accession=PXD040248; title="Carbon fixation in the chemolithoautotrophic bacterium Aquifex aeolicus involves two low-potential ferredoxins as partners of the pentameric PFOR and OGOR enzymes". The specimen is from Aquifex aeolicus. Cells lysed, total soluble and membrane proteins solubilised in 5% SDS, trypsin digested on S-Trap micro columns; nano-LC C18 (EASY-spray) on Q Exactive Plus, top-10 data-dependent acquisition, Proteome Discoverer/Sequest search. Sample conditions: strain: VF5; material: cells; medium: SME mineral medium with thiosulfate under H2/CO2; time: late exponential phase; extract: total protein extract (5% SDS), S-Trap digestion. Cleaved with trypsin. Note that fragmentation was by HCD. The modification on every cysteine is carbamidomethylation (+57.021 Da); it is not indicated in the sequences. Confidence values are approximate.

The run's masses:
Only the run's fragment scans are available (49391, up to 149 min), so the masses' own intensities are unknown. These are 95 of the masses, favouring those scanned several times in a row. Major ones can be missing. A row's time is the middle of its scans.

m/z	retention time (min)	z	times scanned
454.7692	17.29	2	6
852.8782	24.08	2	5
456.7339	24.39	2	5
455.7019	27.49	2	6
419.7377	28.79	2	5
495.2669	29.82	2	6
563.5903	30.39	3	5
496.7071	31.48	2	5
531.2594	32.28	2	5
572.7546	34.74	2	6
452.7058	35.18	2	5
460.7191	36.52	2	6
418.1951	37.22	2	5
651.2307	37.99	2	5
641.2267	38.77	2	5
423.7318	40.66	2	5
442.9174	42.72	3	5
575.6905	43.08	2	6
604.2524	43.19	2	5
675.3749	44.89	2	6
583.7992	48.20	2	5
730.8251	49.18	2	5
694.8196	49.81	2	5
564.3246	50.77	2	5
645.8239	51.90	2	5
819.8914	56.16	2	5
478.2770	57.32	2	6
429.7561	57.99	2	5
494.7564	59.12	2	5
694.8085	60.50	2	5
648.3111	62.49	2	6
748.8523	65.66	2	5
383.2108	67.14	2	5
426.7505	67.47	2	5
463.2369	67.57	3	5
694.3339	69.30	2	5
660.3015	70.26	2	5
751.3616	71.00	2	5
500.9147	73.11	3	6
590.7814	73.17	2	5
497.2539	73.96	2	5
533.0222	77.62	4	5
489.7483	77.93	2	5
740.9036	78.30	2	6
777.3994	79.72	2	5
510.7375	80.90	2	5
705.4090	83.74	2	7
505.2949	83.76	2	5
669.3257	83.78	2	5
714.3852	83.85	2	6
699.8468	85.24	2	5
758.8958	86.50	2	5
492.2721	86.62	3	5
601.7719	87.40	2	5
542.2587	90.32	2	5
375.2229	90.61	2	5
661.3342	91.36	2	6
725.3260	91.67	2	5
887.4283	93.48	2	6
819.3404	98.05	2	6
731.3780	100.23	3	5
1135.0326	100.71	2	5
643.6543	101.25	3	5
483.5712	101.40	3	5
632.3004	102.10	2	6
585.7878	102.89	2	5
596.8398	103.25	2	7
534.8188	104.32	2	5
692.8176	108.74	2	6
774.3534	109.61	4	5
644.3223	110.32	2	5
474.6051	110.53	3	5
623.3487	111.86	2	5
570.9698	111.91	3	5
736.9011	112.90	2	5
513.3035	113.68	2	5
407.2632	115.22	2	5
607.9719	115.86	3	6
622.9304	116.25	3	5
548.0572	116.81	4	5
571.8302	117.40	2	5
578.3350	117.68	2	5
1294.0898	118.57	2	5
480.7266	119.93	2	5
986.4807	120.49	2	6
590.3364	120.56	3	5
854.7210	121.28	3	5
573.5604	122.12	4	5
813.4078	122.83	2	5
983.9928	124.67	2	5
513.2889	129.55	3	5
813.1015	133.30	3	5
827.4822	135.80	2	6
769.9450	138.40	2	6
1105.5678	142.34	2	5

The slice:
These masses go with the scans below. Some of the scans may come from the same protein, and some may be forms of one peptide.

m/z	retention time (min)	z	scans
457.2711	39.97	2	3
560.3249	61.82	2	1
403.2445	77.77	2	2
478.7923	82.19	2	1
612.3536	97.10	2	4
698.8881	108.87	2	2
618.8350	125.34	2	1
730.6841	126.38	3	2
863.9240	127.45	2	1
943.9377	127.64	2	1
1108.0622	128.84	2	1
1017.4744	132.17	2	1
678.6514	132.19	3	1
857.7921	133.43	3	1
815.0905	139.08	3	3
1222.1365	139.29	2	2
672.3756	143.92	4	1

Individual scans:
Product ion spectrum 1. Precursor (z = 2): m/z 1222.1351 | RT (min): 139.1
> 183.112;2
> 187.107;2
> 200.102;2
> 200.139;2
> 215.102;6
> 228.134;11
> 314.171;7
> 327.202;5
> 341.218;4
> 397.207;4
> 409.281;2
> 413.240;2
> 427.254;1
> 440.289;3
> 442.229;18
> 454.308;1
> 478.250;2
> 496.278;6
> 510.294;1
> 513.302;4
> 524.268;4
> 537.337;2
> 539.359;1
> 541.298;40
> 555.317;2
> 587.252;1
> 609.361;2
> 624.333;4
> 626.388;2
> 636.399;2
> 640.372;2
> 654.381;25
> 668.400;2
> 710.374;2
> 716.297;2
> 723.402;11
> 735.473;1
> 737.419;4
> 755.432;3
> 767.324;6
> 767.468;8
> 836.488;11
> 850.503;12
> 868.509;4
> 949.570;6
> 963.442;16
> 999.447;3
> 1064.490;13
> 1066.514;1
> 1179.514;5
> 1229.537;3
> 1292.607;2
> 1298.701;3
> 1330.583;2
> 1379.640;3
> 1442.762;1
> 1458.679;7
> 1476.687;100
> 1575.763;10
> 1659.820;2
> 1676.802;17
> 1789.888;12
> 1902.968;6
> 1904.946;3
Peak identities:
m/z 187.11: a2
m/z 200.14: int VQ-28
m/z 215.10: b2
m/z 228.13: int VQ
m/z 314.17: b3
m/z 327.20: int VVQ
m/z 341.22: int QVI
m/z 440.29: int VQVI
m/z 442.23: b4
m/z 478.25: y4
m/z 513.30: a5
m/z 524.27: b5-17
m/z 541.30: b5
m/z 587.25: int PVCET
m/z 626.39: a6
m/z 654.38: b6
m/z 767.32: y6
m/z 767.47: b7
m/z 850.50: b8-18
m/z 868.51: b8
m/z 949.57: b9-18
m/z 963.44: y8
m/z 1064.49: y9
m/z 1179.51: y10
m/z 1292.61: y11
m/z 1379.64: y12
m/z 1458.68: y13-18
m/z 1476.69: y13
m/z 1575.76: y14
m/z 1676.80: y15
m/z 1789.89: y16
m/z 1902.97: y17
Peptide call: DVVQVIITVPSLDTPVCETETK
Estimated confidence: 99%
Protein: Thiol peroxidase (tpx, O66780)

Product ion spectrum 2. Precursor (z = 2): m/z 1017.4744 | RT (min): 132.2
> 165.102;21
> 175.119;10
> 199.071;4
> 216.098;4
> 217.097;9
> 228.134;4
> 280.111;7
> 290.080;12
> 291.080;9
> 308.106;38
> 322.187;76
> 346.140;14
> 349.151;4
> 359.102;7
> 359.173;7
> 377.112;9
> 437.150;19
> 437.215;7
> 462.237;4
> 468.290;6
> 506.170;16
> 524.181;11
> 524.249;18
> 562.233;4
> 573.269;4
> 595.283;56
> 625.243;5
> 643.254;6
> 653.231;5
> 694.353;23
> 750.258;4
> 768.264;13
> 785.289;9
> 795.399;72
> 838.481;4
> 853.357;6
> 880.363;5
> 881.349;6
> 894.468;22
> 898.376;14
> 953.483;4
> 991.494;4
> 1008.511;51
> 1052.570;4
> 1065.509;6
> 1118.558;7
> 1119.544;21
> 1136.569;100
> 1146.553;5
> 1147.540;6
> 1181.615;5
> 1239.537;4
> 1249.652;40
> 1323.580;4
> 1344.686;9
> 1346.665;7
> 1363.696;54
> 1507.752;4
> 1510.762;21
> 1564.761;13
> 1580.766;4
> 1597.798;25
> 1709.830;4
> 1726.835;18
Peak identities:
m/z 175.12: y1
m/z 228.13: int NI
m/z 280.11: a2
m/z 290.08: int CE
m/z 308.11: b2
m/z 322.19: y2
m/z 349.15: int SFN
m/z 359.10: int CES-18
m/z 377.11: int CES
m/z 437.15: b3
m/z 437.22: y3
m/z 462.24: int SFNI
m/z 506.17: b4-18
m/z 524.18: b4
m/z 524.25: y4
m/z 595.28: y5
m/z 694.35: y6
m/z 768.26: b6-17
m/z 785.29: b6
m/z 795.40: y7
m/z 880.36: b7-18
m/z 881.35: b7-17
m/z 894.47: y8
m/z 898.38: b7
m/z 1008.51: y9
m/z 1118.56: y10-18
m/z 1119.54: y10-17
m/z 1136.57: y10
m/z 1239.54: b10
m/z 1249.65: y11
m/z 1346.67: y12-17
m/z 1363.70: y12
m/z 1510.76: y13
m/z 1580.77: y14-17
m/z 1597.80: y14
m/z 1726.84: y15
Peptide call: FCESFNIQNVTVASDFR
Estimated confidence: 99%
Protein: Thiol peroxidase (tpx, O66780)

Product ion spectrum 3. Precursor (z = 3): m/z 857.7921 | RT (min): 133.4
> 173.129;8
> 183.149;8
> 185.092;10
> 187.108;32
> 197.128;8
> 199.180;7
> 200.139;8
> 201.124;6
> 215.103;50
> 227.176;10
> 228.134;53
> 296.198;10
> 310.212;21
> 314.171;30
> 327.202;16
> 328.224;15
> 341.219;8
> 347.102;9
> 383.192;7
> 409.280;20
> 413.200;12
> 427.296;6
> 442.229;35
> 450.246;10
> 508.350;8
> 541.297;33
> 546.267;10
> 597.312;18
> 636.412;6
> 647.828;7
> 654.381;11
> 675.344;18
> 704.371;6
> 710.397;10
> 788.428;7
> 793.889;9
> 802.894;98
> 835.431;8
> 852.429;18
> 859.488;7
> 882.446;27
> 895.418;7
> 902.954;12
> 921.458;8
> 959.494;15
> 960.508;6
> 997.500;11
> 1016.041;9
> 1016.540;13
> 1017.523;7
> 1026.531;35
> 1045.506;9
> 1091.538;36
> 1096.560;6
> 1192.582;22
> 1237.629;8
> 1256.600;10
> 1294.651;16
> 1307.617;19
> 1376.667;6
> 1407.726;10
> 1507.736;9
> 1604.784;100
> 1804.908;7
Against scan 1, the neutral mass is about 128.10 Da heavier. Shared peaks include that scan's b2, b3, b4, b5 and b6. Moved by the same mass: scan 1's y6 to 895.42 (y7 here), y8 to 1091.54 (y9 here), y9 to 1192.58 (y10 here), y10 to 1307.62 (y11 here), y12 to 1507.74 (y13 here).
Peak identities:
m/z 173.13: int TV-28
m/z 185.09: int PS
m/z 187.11: a2
m/z 197.13: int VP
m/z 199.18: int II-28
m/z 200.14: int VQ-28
m/z 201.12: int TV
m/z 215.10: b2
m/z 227.18: int II
m/z 228.13: int VQ
m/z 310.21: int IIT-18
m/z 314.17: b3
m/z 327.20: int VVQ
m/z 328.22: int IIT
m/z 341.22: int QVI
m/z 413.20: int PSLD
m/z 442.23: b4
m/z 541.30: b5
m/z 654.38: b6
m/z 793.89: y14-18(2+)
m/z 802.89: y14(2+)
m/z 852.43: y15(2+)
m/z 895.42: y7
m/z 902.95: y16(2+)
m/z 959.49: y17(2+)
m/z 1016.04: y18(2+)
m/z 1016.54: y18(2+)+i
m/z 1091.54: y9
m/z 1192.58: y10
m/z 1307.62: y11
m/z 1507.74: y13
m/z 1604.78: y14
m/z 1804.91: y16
Peptide call: DVVQVIITVPSLDTPVCETETKK
Estimated confidence: 99%
Protein: Thiol peroxidase (tpx, O66780)
Another precursor seems to contribute: HAGAIFLGDYTTEPLGDYVLGPNHTLPTGGSTR (4+, m/z 857.68): b5 450.25, b6 597.31, y7 675.34, b7 710.40, y8 788.43, b9 882.45, y10 1026.53, b10 1045.51, y12 1237.63, y13 1294.65, y14 1407.73

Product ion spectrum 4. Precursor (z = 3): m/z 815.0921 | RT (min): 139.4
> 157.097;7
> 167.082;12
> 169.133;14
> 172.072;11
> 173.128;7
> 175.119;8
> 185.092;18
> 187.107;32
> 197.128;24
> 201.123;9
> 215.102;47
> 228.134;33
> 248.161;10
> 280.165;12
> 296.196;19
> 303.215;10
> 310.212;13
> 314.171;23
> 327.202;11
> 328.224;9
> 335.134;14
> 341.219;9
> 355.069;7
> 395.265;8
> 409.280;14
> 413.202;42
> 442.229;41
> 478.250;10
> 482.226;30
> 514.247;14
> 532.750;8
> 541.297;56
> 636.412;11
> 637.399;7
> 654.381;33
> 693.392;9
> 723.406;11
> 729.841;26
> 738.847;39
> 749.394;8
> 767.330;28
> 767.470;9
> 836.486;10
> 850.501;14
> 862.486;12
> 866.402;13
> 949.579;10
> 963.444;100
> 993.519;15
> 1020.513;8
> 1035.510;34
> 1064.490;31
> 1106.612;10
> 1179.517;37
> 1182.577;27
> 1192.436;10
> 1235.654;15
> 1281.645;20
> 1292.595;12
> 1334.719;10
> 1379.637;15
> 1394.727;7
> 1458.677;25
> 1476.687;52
The same neutral mass as scan 1, in a different charge state and at about the same time. Recurring here: that scan's y4, y6, y8, y9, y10, y11, y12 and y13.
Peak identities:
m/z 157.10: int PS-28
m/z 167.08: int PS-18
m/z 169.13: int VP-28
m/z 173.13: int TV-28
m/z 185.09: int PS
m/z 187.11: a2
m/z 197.13: int VP
m/z 201.12: int TV
m/z 215.10: b2
m/z 228.13: int VQ
m/z 248.16: y2
m/z 310.21: int IIT-18
m/z 314.17: b3
m/z 327.20: int VVQ
m/z 328.22: int IIT
m/z 341.22: int QVI
m/z 413.20: int PSLD
m/z 442.23: b4
m/z 478.25: y4
m/z 482.23: y8(2+)
m/z 514.25: int PSLDT
m/z 532.75: y9(2+)
m/z 541.30: b5
m/z 654.38: b6
m/z 729.84: y13-18(2+)
m/z 738.85: y13(2+)
m/z 767.33: y6
m/z 767.47: b7
m/z 850.50: b8-18
m/z 949.58: b9-18
m/z 963.44: y8
m/z 1064.49: y9
m/z 1179.52: y10
m/z 1292.60: y11
m/z 1379.64: y12
m/z 1458.68: y13-18
m/z 1476.69: y13
Peptide call: DVVQVIITVPSLDTPVCETETK
Estimated confidence: 99%
Protein: Thiol peroxidase (tpx, O66780)

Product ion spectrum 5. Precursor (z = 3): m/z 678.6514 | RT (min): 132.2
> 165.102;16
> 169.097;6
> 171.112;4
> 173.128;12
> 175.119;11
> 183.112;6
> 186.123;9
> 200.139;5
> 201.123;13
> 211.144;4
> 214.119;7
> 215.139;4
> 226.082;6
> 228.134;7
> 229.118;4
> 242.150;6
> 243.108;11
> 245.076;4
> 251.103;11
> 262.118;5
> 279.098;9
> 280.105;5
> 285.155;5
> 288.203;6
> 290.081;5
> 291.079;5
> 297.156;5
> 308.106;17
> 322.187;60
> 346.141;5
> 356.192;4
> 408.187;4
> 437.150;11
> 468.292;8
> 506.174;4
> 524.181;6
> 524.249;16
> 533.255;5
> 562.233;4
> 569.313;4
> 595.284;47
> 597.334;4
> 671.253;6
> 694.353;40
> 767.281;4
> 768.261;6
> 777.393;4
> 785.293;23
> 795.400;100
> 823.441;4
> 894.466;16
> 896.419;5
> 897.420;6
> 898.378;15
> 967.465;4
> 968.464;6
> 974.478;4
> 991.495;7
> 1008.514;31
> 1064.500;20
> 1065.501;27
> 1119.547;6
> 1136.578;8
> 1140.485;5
Same neutral mass as scan 2, at another charge and at about the same time. Recurring here: that scan's y2, y4, y5, y6, y7, y8, y9 and y10.
Peak identities:
m/z 171.11: int VA
m/z 173.13: int VT-28
m/z 175.12: y1
m/z 183.11: int VT-18
m/z 186.12: int NV-28
m/z 200.14: int NI-28
m/z 201.12: int VT
m/z 214.12: int NV
m/z 228.13: int NI
m/z 242.15: int IQ
m/z 243.11: int QN
m/z 262.12: int FN
m/z 290.08: int CE
m/z 308.11: b2
m/z 322.19: y2
m/z 356.19: int NIQ
m/z 437.15: b3
m/z 506.17: b4-18
m/z 524.18: b4
m/z 524.25: y4
m/z 595.28: y5
m/z 671.25: b5
m/z 694.35: y6
m/z 767.28: b6-18
m/z 768.26: b6-17
m/z 777.39: y7-18
m/z 785.29: b6
m/z 795.40: y7
m/z 894.47: y8
m/z 898.38: b7
m/z 1008.51: y9
m/z 1119.55: y10-17
m/z 1136.58: y10
m/z 1140.49: b9
Peptide call: FCESFNIQNVTVASDFR
Estimated confidence: 99%
Protein: Thiol peroxidase (tpx, O66780)

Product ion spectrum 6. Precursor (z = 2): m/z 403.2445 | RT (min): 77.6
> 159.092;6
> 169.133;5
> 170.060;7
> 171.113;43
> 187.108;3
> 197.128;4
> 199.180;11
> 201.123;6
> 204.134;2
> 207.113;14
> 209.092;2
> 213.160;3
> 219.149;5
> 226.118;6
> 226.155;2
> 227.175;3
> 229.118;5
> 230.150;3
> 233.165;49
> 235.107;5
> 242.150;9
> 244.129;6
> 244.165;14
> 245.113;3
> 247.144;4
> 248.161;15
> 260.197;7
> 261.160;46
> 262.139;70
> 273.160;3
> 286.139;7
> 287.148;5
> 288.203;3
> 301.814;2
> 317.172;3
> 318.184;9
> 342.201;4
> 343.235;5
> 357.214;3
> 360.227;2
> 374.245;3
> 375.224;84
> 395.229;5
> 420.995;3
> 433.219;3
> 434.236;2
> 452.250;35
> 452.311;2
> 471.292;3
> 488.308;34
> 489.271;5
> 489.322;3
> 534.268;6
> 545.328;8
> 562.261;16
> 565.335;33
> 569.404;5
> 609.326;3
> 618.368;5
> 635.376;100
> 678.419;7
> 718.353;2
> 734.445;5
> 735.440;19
Peak identities:
m/z 171.11: b2
m/z 199.18: int II-28
m/z 201.12: int ID-28
m/z 219.15: int VF-28
m/z 227.18: int II
m/z 229.12: int ID
m/z 233.17: int FI-28
m/z 244.13: y2-18
m/z 245.11: y2-17
m/z 247.14: int VF
m/z 261.16: int FI
m/z 262.14: y2
m/z 318.18: b3
m/z 342.20: int IID
m/z 357.21: y3-18
m/z 360.23: int VFI
m/z 374.25: int FII
m/z 375.22: y3
m/z 488.31: y4
m/z 489.27: int FIID
m/z 635.38: y5
m/z 734.45: y6
Peptide call: AVFIIDK
Estimated confidence: 98%
Protein: Thiol peroxidase (tpx, O66780)

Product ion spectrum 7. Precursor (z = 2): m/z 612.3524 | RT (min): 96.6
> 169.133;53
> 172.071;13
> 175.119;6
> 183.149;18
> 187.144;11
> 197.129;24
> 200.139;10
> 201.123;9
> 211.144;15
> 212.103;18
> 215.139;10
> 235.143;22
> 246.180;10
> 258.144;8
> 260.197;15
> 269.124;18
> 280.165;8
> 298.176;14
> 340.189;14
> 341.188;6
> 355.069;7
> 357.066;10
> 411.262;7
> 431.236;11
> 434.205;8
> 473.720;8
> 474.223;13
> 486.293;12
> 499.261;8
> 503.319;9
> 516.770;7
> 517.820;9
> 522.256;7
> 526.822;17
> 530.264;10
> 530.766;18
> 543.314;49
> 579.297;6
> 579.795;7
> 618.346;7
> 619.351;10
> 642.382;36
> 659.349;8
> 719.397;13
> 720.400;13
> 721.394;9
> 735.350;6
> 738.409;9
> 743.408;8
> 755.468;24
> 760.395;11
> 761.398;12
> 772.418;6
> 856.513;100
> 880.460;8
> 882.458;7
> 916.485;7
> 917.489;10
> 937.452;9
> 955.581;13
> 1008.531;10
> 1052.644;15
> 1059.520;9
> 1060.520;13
Peak identities:
m/z 172.07: b2
m/z 260.20: y2
m/z 269.12: b3
m/z 280.17: int PVT-18
m/z 298.18: int PVT
m/z 340.19: int PEL
m/z 411.26: int PVTL
m/z 486.29: y4
m/z 517.82: y10-18(2+)
m/z 526.82: y10(2+)
m/z 543.31: y5
m/z 642.38: y6
m/z 720.40: b8-18
m/z 721.39: b8-17
m/z 738.41: b8
m/z 755.47: y7
m/z 856.51: y8
m/z 955.58: y9
m/z 1052.64: y10
Peptide call: GNPVTLVGPELK
Estimated confidence: 99%
Protein: Thiol peroxidase (tpx, O66780)
Another precursor seems to contribute: KEHNPEPNIPLECYTDTGVVK (4+, m/z 610.80): y2 246.18, b2 258.14, y5 503.32, y6 618.35, y7 719.40, y8 882.46, b9 1059.52

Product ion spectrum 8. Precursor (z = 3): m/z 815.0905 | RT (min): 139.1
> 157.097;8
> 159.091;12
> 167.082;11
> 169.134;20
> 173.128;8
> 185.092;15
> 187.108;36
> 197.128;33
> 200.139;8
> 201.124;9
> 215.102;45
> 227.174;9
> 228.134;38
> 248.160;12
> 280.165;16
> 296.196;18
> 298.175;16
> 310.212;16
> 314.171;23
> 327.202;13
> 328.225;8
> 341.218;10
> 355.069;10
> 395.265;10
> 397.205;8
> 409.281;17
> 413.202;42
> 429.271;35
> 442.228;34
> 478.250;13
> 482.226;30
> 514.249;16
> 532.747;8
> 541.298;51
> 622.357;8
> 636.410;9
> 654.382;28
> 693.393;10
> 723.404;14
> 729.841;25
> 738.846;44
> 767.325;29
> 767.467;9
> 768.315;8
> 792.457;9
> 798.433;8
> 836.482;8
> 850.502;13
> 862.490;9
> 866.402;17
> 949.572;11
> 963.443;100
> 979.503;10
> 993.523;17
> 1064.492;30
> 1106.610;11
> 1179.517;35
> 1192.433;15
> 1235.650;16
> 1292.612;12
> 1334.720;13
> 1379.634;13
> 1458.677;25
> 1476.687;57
The same precursor as scan 4 and at about the same time. The peaks in common include scan 4's y8(2+), y9, y9(2+), y10, y11, y12, y13 and y13(2+).
Peak identities:
m/z 157.10: int PS-28
m/z 167.08: int PS-18
m/z 169.13: int VP-28
m/z 173.13: int TV-28
m/z 185.09: int PS
m/z 187.11: a2
m/z 197.13: int VP
m/z 200.14: int VQ-28
m/z 201.12: int TV
m/z 215.10: b2
m/z 227.17: int II
m/z 228.13: int VQ
m/z 248.16: y2
m/z 280.17: int TVP-18
m/z 298.18: int TVP
m/z 310.21: int IIT-18
m/z 314.17: b3
m/z 327.20: int VVQ
m/z 328.23: int IIT
m/z 341.22: int QVI
m/z 413.20: int PSLD
m/z 442.23: b4
m/z 478.25: y4
m/z 482.23: y8(2+)
m/z 514.25: int PSLDT
m/z 532.75: y9(2+)
m/z 541.30: b5
m/z 654.38: b6
m/z 729.84: y13-18(2+)
m/z 738.85: y13(2+)
m/z 767.33: y6
m/z 767.47: b7
m/z 850.50: b8-18
m/z 949.57: b9-18
m/z 963.44: y8
m/z 1064.49: y9
m/z 1179.52: y10
m/z 1292.61: y11
m/z 1379.63: y12
m/z 1458.68: y13-18
m/z 1476.69: y13
Peptide call: DVVQVIITVPSLDTPVCETETK
Estimated confidence: 99%
Protein: Thiol peroxidase (tpx, O66780)

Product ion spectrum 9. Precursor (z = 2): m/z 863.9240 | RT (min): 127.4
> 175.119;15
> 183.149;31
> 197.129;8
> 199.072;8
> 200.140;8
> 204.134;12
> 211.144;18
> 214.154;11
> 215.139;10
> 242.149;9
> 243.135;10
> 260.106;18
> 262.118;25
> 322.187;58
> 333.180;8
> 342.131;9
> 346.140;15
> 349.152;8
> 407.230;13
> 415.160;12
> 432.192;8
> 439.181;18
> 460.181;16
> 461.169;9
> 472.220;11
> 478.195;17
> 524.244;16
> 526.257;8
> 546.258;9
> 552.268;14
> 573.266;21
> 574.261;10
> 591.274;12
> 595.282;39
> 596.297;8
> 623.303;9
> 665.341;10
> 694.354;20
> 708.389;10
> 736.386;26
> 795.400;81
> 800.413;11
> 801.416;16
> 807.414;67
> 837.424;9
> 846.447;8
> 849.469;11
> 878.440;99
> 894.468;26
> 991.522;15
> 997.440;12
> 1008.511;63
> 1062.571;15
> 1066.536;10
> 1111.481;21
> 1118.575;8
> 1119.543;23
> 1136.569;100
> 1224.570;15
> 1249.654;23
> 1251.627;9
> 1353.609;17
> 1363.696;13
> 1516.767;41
Against scan 5, this peptide measures about 307.10 Da lighter. The peaks in common include that scan's y2, y4, y5, y6, y7, y8, y9 and y10. Moved by the same mass: that scan's b6 to 478.20 (b4 here), b7 to 591.27 (b5 here).
Peak identities:
m/z 175.12: y1
m/z 199.07: b2-18
m/z 214.15: int IQ-28
m/z 242.15: int IQ
m/z 262.12: int FN
m/z 322.19: y2
m/z 346.14: b3-18
m/z 349.15: int SFN
m/z 460.18: b4-18
m/z 461.17: b4-17
m/z 478.20: b4
m/z 524.24: y4
m/z 573.27: b5-18
m/z 591.27: b5
m/z 595.28: y5
m/z 694.35: y6
m/z 795.40: y7
m/z 894.47: y8
m/z 1008.51: y9
m/z 1119.54: y10-17
m/z 1136.57: y10
m/z 1249.65: y11
m/z 1363.70: y12
Peptide call: ESFNIQNVTVASDFR
Estimated confidence: 99%
Protein: Thiol peroxidase (tpx, O66780)

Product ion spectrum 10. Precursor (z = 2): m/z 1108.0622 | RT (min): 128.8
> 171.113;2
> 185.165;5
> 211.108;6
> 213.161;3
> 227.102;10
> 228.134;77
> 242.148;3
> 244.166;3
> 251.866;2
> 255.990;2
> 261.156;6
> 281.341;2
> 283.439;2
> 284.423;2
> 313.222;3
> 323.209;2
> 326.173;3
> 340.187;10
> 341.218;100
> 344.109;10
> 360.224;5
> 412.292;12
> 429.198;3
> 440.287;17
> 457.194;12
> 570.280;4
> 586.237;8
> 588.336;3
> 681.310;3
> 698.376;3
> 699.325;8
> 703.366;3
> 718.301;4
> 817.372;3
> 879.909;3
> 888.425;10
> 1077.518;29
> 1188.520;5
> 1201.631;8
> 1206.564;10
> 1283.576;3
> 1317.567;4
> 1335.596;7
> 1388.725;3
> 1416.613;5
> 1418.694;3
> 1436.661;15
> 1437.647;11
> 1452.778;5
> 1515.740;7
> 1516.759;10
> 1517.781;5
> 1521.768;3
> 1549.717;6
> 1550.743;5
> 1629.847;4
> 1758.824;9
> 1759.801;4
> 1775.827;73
Peak identities:
m/z 185.17: int LV-28
m/z 211.11: b2-17
m/z 213.16: int LV
m/z 227.10: int PE
m/z 228.13: b2
m/z 242.15: int QL
m/z 261.16: y2
m/z 313.22: a3
m/z 323.21: b3-18
m/z 326.17: int VPE
m/z 340.19: int PEI
m/z 341.22: b3
m/z 360.22: y3
m/z 412.29: a4
m/z 440.29: b4
m/z 457.19: int TEEP
m/z 570.28: int PEITE
m/z 588.34: y5
m/z 699.33: int PEITEE
m/z 703.37: y6
m/z 718.30: int PNYDEV
m/z 879.91: y15-17(2+)
m/z 888.43: y15(2+)
m/z 1077.52: y9
m/z 1206.56: y10
m/z 1335.60: y11
m/z 1436.66: y12
m/z 1758.82: y15-17
m/z 1775.83: y15
Peptide call: VQLVPEITEEPNYDEVVNK
Estimated confidence: 99%
Protein: Thiol peroxidase (tpx, O66780)

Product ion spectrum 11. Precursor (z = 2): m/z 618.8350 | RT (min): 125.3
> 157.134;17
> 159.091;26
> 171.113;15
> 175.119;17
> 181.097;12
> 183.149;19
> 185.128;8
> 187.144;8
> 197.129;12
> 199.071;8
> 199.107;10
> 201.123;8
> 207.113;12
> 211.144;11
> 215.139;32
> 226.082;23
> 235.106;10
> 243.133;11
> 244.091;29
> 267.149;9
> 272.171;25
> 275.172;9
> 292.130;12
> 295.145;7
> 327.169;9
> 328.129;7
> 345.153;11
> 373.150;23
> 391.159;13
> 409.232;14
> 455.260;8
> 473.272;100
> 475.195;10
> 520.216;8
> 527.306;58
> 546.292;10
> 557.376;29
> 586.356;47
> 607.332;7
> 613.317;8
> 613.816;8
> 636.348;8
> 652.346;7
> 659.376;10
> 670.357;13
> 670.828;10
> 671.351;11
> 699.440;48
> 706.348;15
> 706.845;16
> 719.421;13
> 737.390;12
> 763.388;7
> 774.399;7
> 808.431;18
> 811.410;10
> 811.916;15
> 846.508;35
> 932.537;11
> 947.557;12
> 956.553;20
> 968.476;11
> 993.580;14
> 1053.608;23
Peak identities:
m/z 201.12: y2-17
m/z 226.08: b2-18
m/z 244.09: b2
m/z 275.17: y3
m/z 327.17: int PTGA
m/z 373.15: b3-18
m/z 391.16: b3
m/z 455.26: y5-18
m/z 473.27: y5
m/z 520.22: b4-18
m/z 586.36: y6
m/z 699.44: y7
m/z 846.51: y8
m/z 993.58: y9
Peptide call: ENFFIIPTGAK
Estimated confidence: 99%
Protein: AAA domain-containing protein (aq_1404, O67404)

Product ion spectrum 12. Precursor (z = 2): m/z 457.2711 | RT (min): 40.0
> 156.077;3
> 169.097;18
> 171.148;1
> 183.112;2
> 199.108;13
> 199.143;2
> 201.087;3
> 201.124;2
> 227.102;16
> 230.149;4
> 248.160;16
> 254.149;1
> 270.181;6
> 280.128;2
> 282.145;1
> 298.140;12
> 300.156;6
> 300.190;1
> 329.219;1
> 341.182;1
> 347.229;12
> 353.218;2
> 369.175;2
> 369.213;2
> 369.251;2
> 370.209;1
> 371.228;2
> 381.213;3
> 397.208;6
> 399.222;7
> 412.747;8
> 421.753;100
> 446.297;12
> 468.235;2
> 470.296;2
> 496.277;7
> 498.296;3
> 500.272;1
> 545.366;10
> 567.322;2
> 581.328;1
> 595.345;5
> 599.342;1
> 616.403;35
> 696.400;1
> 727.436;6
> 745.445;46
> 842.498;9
Peak identities:
m/z 169.10: b2
m/z 171.15: int VV-28
m/z 183.11: int VT-18
m/z 199.11: int PE-28
m/z 199.14: int VV
m/z 201.09: int EA
m/z 201.12: int VT
m/z 227.10: int PE
m/z 230.15: y2-18
m/z 248.16: y2
m/z 270.18: int AVV
m/z 280.13: b3-18
m/z 282.15: int EAV-18
m/z 298.14: b3
m/z 300.16: int EAV
m/z 300.19: y6-17(2+)
m/z 329.22: y3-18
m/z 341.18: a4
m/z 347.23: y3
m/z 369.18: b4
m/z 369.25: int AVVV
m/z 397.21: int PEAV
m/z 399.22: int EAVV
m/z 412.75: y8-18(2+)
m/z 421.75: y8(2+)
m/z 446.30: y4
m/z 496.28: int PEAVV
m/z 545.37: y5
m/z 595.35: int PEAVVV
m/z 616.40: y6
m/z 727.44: y7-18
m/z 745.45: y7
m/z 842.50: y8
Peptide call: APEAVVVTK
Estimated confidence: 99%
Protein: Thiol peroxidase (tpx, O66780)

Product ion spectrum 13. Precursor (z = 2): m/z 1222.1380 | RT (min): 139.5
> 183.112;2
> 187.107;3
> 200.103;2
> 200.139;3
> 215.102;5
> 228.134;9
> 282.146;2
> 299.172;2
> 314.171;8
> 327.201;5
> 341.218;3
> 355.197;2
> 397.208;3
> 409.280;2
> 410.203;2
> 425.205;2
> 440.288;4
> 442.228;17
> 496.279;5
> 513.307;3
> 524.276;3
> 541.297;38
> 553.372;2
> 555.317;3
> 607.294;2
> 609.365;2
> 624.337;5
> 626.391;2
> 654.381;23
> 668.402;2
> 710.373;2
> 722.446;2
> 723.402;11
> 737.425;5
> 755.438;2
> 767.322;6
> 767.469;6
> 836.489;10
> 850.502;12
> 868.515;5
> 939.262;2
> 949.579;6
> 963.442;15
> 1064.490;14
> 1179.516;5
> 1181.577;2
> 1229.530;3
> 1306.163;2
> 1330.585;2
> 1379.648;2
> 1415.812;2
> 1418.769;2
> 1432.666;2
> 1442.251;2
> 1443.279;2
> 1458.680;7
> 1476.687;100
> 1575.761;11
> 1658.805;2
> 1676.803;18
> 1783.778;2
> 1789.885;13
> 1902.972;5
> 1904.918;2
Same precursor as scan 1 and at about the same time. Shared peaks include scan 1's y9, y10, y12, y13, y14, y15, y16 and y17.
Peak identities:
m/z 187.11: a2
m/z 200.14: int VQ-28
m/z 215.10: b2
m/z 228.13: int VQ
m/z 314.17: b3
m/z 327.20: int VVQ
m/z 341.22: int QVI
m/z 425.21: b4-17
m/z 440.29: int VQVI
m/z 442.23: b4
m/z 524.28: b5-17
m/z 541.30: b5
m/z 607.29: y5
m/z 654.38: b6
m/z 767.32: y6
m/z 767.47: b7
m/z 850.50: b8-18
m/z 868.52: b8
m/z 949.58: b9-18
m/z 963.44: y8
m/z 1064.49: y9
m/z 1179.52: y10
m/z 1379.65: y12
m/z 1458.68: y13-18
m/z 1476.69: y13
m/z 1575.76: y14
m/z 1658.81: y15-18
m/z 1676.80: y15
m/z 1789.89: y16
m/z 1902.97: y17
Peptide call: DVVQVIITVPSLDTPVCETETK
Estimated confidence: 99%
Protein: Thiol peroxidase (tpx, O66780)

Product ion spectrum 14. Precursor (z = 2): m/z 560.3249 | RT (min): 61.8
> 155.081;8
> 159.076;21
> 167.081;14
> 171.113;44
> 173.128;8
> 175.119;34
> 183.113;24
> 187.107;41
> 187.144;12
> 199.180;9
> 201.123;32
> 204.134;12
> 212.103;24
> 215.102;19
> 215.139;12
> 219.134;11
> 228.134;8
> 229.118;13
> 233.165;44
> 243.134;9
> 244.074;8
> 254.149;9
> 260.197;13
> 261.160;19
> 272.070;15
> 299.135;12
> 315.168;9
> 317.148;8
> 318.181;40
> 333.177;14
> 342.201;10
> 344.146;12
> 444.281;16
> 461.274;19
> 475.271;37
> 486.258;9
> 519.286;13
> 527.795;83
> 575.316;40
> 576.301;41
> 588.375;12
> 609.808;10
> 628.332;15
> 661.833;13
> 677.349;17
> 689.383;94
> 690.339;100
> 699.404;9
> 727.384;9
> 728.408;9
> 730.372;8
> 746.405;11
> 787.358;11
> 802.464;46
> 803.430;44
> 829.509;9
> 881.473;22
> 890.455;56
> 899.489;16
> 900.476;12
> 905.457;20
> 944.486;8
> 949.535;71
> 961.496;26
Relative to scan 6, the neutral mass is about 314.16 Da heavier. Shared peaks include scan 6's b2 and b3. Shifted by that mass: scan 6's y2 to 576.30 (y5 here), y3 to 689.38 (y6 here), y4 to 802.46 (y7 here), y5 to 949.54 (y8 here).
Peak identities:
m/z 171.11: b2
m/z 187.11: y2-17
m/z 204.13: y2
m/z 315.17: y3-18
m/z 318.18: b3
m/z 333.18: y3
m/z 342.20: int IID
m/z 461.27: y4
m/z 475.27: y8(2+)
m/z 486.26: int IDKE
m/z 576.30: y5
m/z 689.38: y6
m/z 802.46: y7
m/z 899.49: b8-17
m/z 949.54: y8
Peptide call: AVFIIDKEGK
Estimated confidence: 99%
Protein: Thiol peroxidase (tpx, O66780)

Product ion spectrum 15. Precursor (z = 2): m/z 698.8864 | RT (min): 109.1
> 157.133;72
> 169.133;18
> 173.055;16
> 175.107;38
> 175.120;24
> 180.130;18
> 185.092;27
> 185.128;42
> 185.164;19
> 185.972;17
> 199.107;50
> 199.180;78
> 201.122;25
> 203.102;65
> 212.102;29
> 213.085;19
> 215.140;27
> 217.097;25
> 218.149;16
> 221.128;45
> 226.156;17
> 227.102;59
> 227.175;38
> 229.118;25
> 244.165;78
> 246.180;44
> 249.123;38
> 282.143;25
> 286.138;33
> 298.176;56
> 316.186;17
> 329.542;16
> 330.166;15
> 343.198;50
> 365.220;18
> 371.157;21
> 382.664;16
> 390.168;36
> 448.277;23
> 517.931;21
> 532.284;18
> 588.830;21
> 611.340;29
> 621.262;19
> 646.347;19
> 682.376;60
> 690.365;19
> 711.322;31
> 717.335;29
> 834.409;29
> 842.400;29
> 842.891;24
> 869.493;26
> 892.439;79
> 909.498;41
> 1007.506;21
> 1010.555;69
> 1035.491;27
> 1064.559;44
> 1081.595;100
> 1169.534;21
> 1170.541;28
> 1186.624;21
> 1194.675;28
Peak identities:
m/z 175.11: a2
m/z 185.09: b2-18
m/z 203.10: b2
m/z 298.18: b3-18
m/z 316.19: b3
m/z 448.28: y4
m/z 532.28: y10-18(2+)
m/z 588.83: y11-18(2+)
m/z 611.34: y5
m/z 682.38: y6
m/z 690.37: parent-17(2+)
m/z 909.50: y8
m/z 1010.56: y9
m/z 1064.56: y10-17
m/z 1081.60: y10
m/z 1194.68: y11
Peptide call: TTIATNLAYTLSK
Estimated confidence: 99%
Protein: AAA domain-containing protein (aq_1404, O67404)

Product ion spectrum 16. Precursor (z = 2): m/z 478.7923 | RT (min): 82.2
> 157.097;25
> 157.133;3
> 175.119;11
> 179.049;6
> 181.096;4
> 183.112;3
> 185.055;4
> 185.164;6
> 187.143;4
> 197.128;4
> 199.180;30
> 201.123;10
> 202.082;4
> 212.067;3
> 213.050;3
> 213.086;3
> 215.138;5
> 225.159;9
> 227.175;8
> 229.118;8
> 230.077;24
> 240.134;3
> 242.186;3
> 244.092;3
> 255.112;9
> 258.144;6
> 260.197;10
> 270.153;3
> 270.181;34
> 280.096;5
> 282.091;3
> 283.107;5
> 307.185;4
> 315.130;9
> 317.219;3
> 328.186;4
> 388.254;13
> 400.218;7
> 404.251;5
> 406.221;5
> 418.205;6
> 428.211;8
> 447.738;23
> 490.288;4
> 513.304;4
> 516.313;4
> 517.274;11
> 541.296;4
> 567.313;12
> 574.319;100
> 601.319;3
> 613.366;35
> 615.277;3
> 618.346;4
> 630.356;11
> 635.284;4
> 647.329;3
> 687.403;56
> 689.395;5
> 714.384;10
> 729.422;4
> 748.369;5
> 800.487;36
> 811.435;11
Peak identities:
m/z 157.10: b2
m/z 199.18: int LI-28
m/z 227.18: int LI
m/z 242.19: a3
m/z 244.09: int GEG
m/z 260.20: y2
m/z 270.18: b3
m/z 315.13: int GEGA
m/z 388.25: y4
m/z 574.32: y6
m/z 687.40: y7
m/z 800.49: y8
Peptide call: GVLIGEGALK
Estimated confidence: 99%
Protein: Thiol peroxidase (tpx, O66780)

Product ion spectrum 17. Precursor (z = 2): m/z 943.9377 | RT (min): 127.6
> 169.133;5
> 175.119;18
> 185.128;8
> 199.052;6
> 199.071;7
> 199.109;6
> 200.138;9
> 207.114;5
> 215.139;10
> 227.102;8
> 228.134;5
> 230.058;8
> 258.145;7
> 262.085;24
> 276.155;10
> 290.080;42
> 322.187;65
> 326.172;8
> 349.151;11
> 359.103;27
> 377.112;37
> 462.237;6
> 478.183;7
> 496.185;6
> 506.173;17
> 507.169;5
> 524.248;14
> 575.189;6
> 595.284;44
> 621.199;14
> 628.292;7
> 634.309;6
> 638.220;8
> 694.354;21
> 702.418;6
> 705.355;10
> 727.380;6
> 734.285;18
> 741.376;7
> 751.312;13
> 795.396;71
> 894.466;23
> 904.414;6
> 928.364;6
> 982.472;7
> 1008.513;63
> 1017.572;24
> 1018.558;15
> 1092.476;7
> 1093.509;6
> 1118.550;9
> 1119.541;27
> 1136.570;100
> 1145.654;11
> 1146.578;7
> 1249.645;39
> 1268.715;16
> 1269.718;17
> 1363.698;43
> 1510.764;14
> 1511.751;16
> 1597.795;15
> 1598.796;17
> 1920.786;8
Compared with scan 5, the neutral mass is about 147.07 Da lighter. Recurring here: scan 5's y2, y4, y5, y6, y7, y8, y9 and y10. Shifted by that mass: that scan's b3 to 290.08 (b2 here), b4 to 377.11 (b3 here), b6 to 638.22 (b5 here), b7 to 751.31 (b6 here).
Peak identities:
m/z 175.12: y1
m/z 200.14: int NI-28
m/z 228.13: int NI
m/z 258.15: int VAS
m/z 262.09: a2
m/z 290.08: b2
m/z 322.19: y2
m/z 349.15: int SFN
m/z 359.10: b3-18
m/z 377.11: b3
m/z 462.24: int SFNI
m/z 506.17: b4-18
m/z 524.25: y4
m/z 595.28: y5
m/z 621.20: b5-17
m/z 638.22: b5
m/z 694.35: y6
m/z 734.29: b6-17
m/z 751.31: b6
m/z 795.40: y7
m/z 894.47: y8
m/z 1008.51: y9
m/z 1092.48: b9
m/z 1118.55: y10-18
m/z 1119.54: y10-17
m/z 1136.57: y10
m/z 1249.65: y11
m/z 1363.70: y12
m/z 1510.76: y13
m/z 1597.80: y14
m/z 1598.80: y14+i
Peptide call: CESFNIQNVTVASDFR
Estimated confidence: 99%
Protein: Thiol peroxidase (tpx, O66780)

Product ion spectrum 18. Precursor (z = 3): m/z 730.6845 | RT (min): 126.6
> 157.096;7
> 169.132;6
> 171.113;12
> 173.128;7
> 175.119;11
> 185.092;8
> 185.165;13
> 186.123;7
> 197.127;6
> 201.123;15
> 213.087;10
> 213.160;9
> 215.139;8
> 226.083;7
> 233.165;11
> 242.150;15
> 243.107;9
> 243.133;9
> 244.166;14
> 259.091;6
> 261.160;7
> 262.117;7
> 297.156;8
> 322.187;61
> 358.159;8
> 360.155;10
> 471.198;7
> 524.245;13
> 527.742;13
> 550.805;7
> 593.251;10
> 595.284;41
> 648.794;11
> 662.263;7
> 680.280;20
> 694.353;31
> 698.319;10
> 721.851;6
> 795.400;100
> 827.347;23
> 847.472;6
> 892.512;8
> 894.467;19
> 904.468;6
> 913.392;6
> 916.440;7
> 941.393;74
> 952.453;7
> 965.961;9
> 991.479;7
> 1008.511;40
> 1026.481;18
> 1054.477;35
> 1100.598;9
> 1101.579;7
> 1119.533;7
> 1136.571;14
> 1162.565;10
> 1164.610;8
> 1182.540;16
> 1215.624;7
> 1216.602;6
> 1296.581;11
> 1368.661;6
Against scan 2, this peptide measures about 156.10 Da heavier. The peaks in common include that scan's y2, y4, y5, y6, y7, y8, y9 and y10. Moved by the same mass: that scan's b3 to 593.25 (b4 here), b4 to 680.28 (b5 here), b6 to 941.39 (b7 here), b7 to 1054.48 (b8 here).
Peak identities:
m/z 171.11: int VA
m/z 173.13: int VT-28
m/z 175.12: y1
m/z 201.12: int VT
m/z 242.15: int IQ
m/z 243.11: int QN
m/z 262.12: int FN
m/z 322.19: y2
m/z 471.20: b7(2+)
m/z 524.25: y4
m/z 527.74: b8(2+)
m/z 593.25: b4
m/z 595.28: y5
m/z 648.79: b10(2+)
m/z 680.28: b5
m/z 694.35: y6
m/z 795.40: y7
m/z 827.35: b6
m/z 894.47: y8
m/z 913.39: a7
m/z 941.39: b7
m/z 991.48: y9-17
m/z 1008.51: y9
m/z 1026.48: a8
m/z 1054.48: b8
m/z 1119.53: y10-17
m/z 1136.57: y10
m/z 1182.54: b9
m/z 1296.58: b10
Peptide call: RFCESFNIQNVTVASDFR
Estimated confidence: 99%
Protein: Thiol peroxidase (tpx, O66780)

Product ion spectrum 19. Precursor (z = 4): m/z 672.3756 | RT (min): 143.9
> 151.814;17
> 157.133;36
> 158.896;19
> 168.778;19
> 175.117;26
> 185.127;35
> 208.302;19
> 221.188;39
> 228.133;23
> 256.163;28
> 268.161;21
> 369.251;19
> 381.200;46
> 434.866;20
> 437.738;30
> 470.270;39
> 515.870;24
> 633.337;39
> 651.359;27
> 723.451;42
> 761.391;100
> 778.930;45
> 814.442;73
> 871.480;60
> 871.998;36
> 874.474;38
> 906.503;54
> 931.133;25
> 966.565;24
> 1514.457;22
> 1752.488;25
Peak identities: none
Peptide call: unknown

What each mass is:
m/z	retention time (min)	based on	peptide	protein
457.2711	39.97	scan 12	APEAVVVTK	tpx
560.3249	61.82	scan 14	AVFIIDKEGK	tpx
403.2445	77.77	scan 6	AVFIIDK	tpx
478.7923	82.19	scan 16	GVLIGEGALK	tpx
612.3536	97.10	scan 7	GNPVTLVGPELK	tpx
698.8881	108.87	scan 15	TTIATNLAYTLSK	AAA domain-containing protein (O67404)
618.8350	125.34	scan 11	ENFFIIPTGAK	AAA domain-containing protein (O67404)
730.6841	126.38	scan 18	RFCESFNIQNVTVASDFR	tpx
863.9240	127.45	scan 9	ESFNIQNVTVASDFR	tpx
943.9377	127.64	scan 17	CESFNIQNVTVASDFR	tpx
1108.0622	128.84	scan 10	VQLVPEITEEPNYDEVVNK	tpx
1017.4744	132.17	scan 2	FCESFNIQNVTVASDFR	tpx
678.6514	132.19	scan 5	FCESFNIQNVTVASDFR	tpx
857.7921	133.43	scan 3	DVVQVIITVPSLDTPVCETETKK	tpx
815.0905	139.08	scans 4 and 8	DVVQVIITVPSLDTPVCETETK	tpx
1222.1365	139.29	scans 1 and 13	DVVQVIITVPSLDTPVCETETK	tpx
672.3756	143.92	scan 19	unlabelled	-

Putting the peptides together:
- Scans 1, 2, 3, 4, 5, 6, 7, 8, 9, 10, 12, 13, 14, 16, 17 and 18: 12 peptides of Thiol peroxidase (tpx, O66780). These scans cover residues 9-20, 25-33, 45-67, 93-110, 118-127, 133-142 and 146-164 of its 169 residues.
- Scans 11 and 15: 2 peptides of AAA domain-containing protein (aq_1404, O67404). These scans cover residues 15-27 and 73-83 of its 244 residues.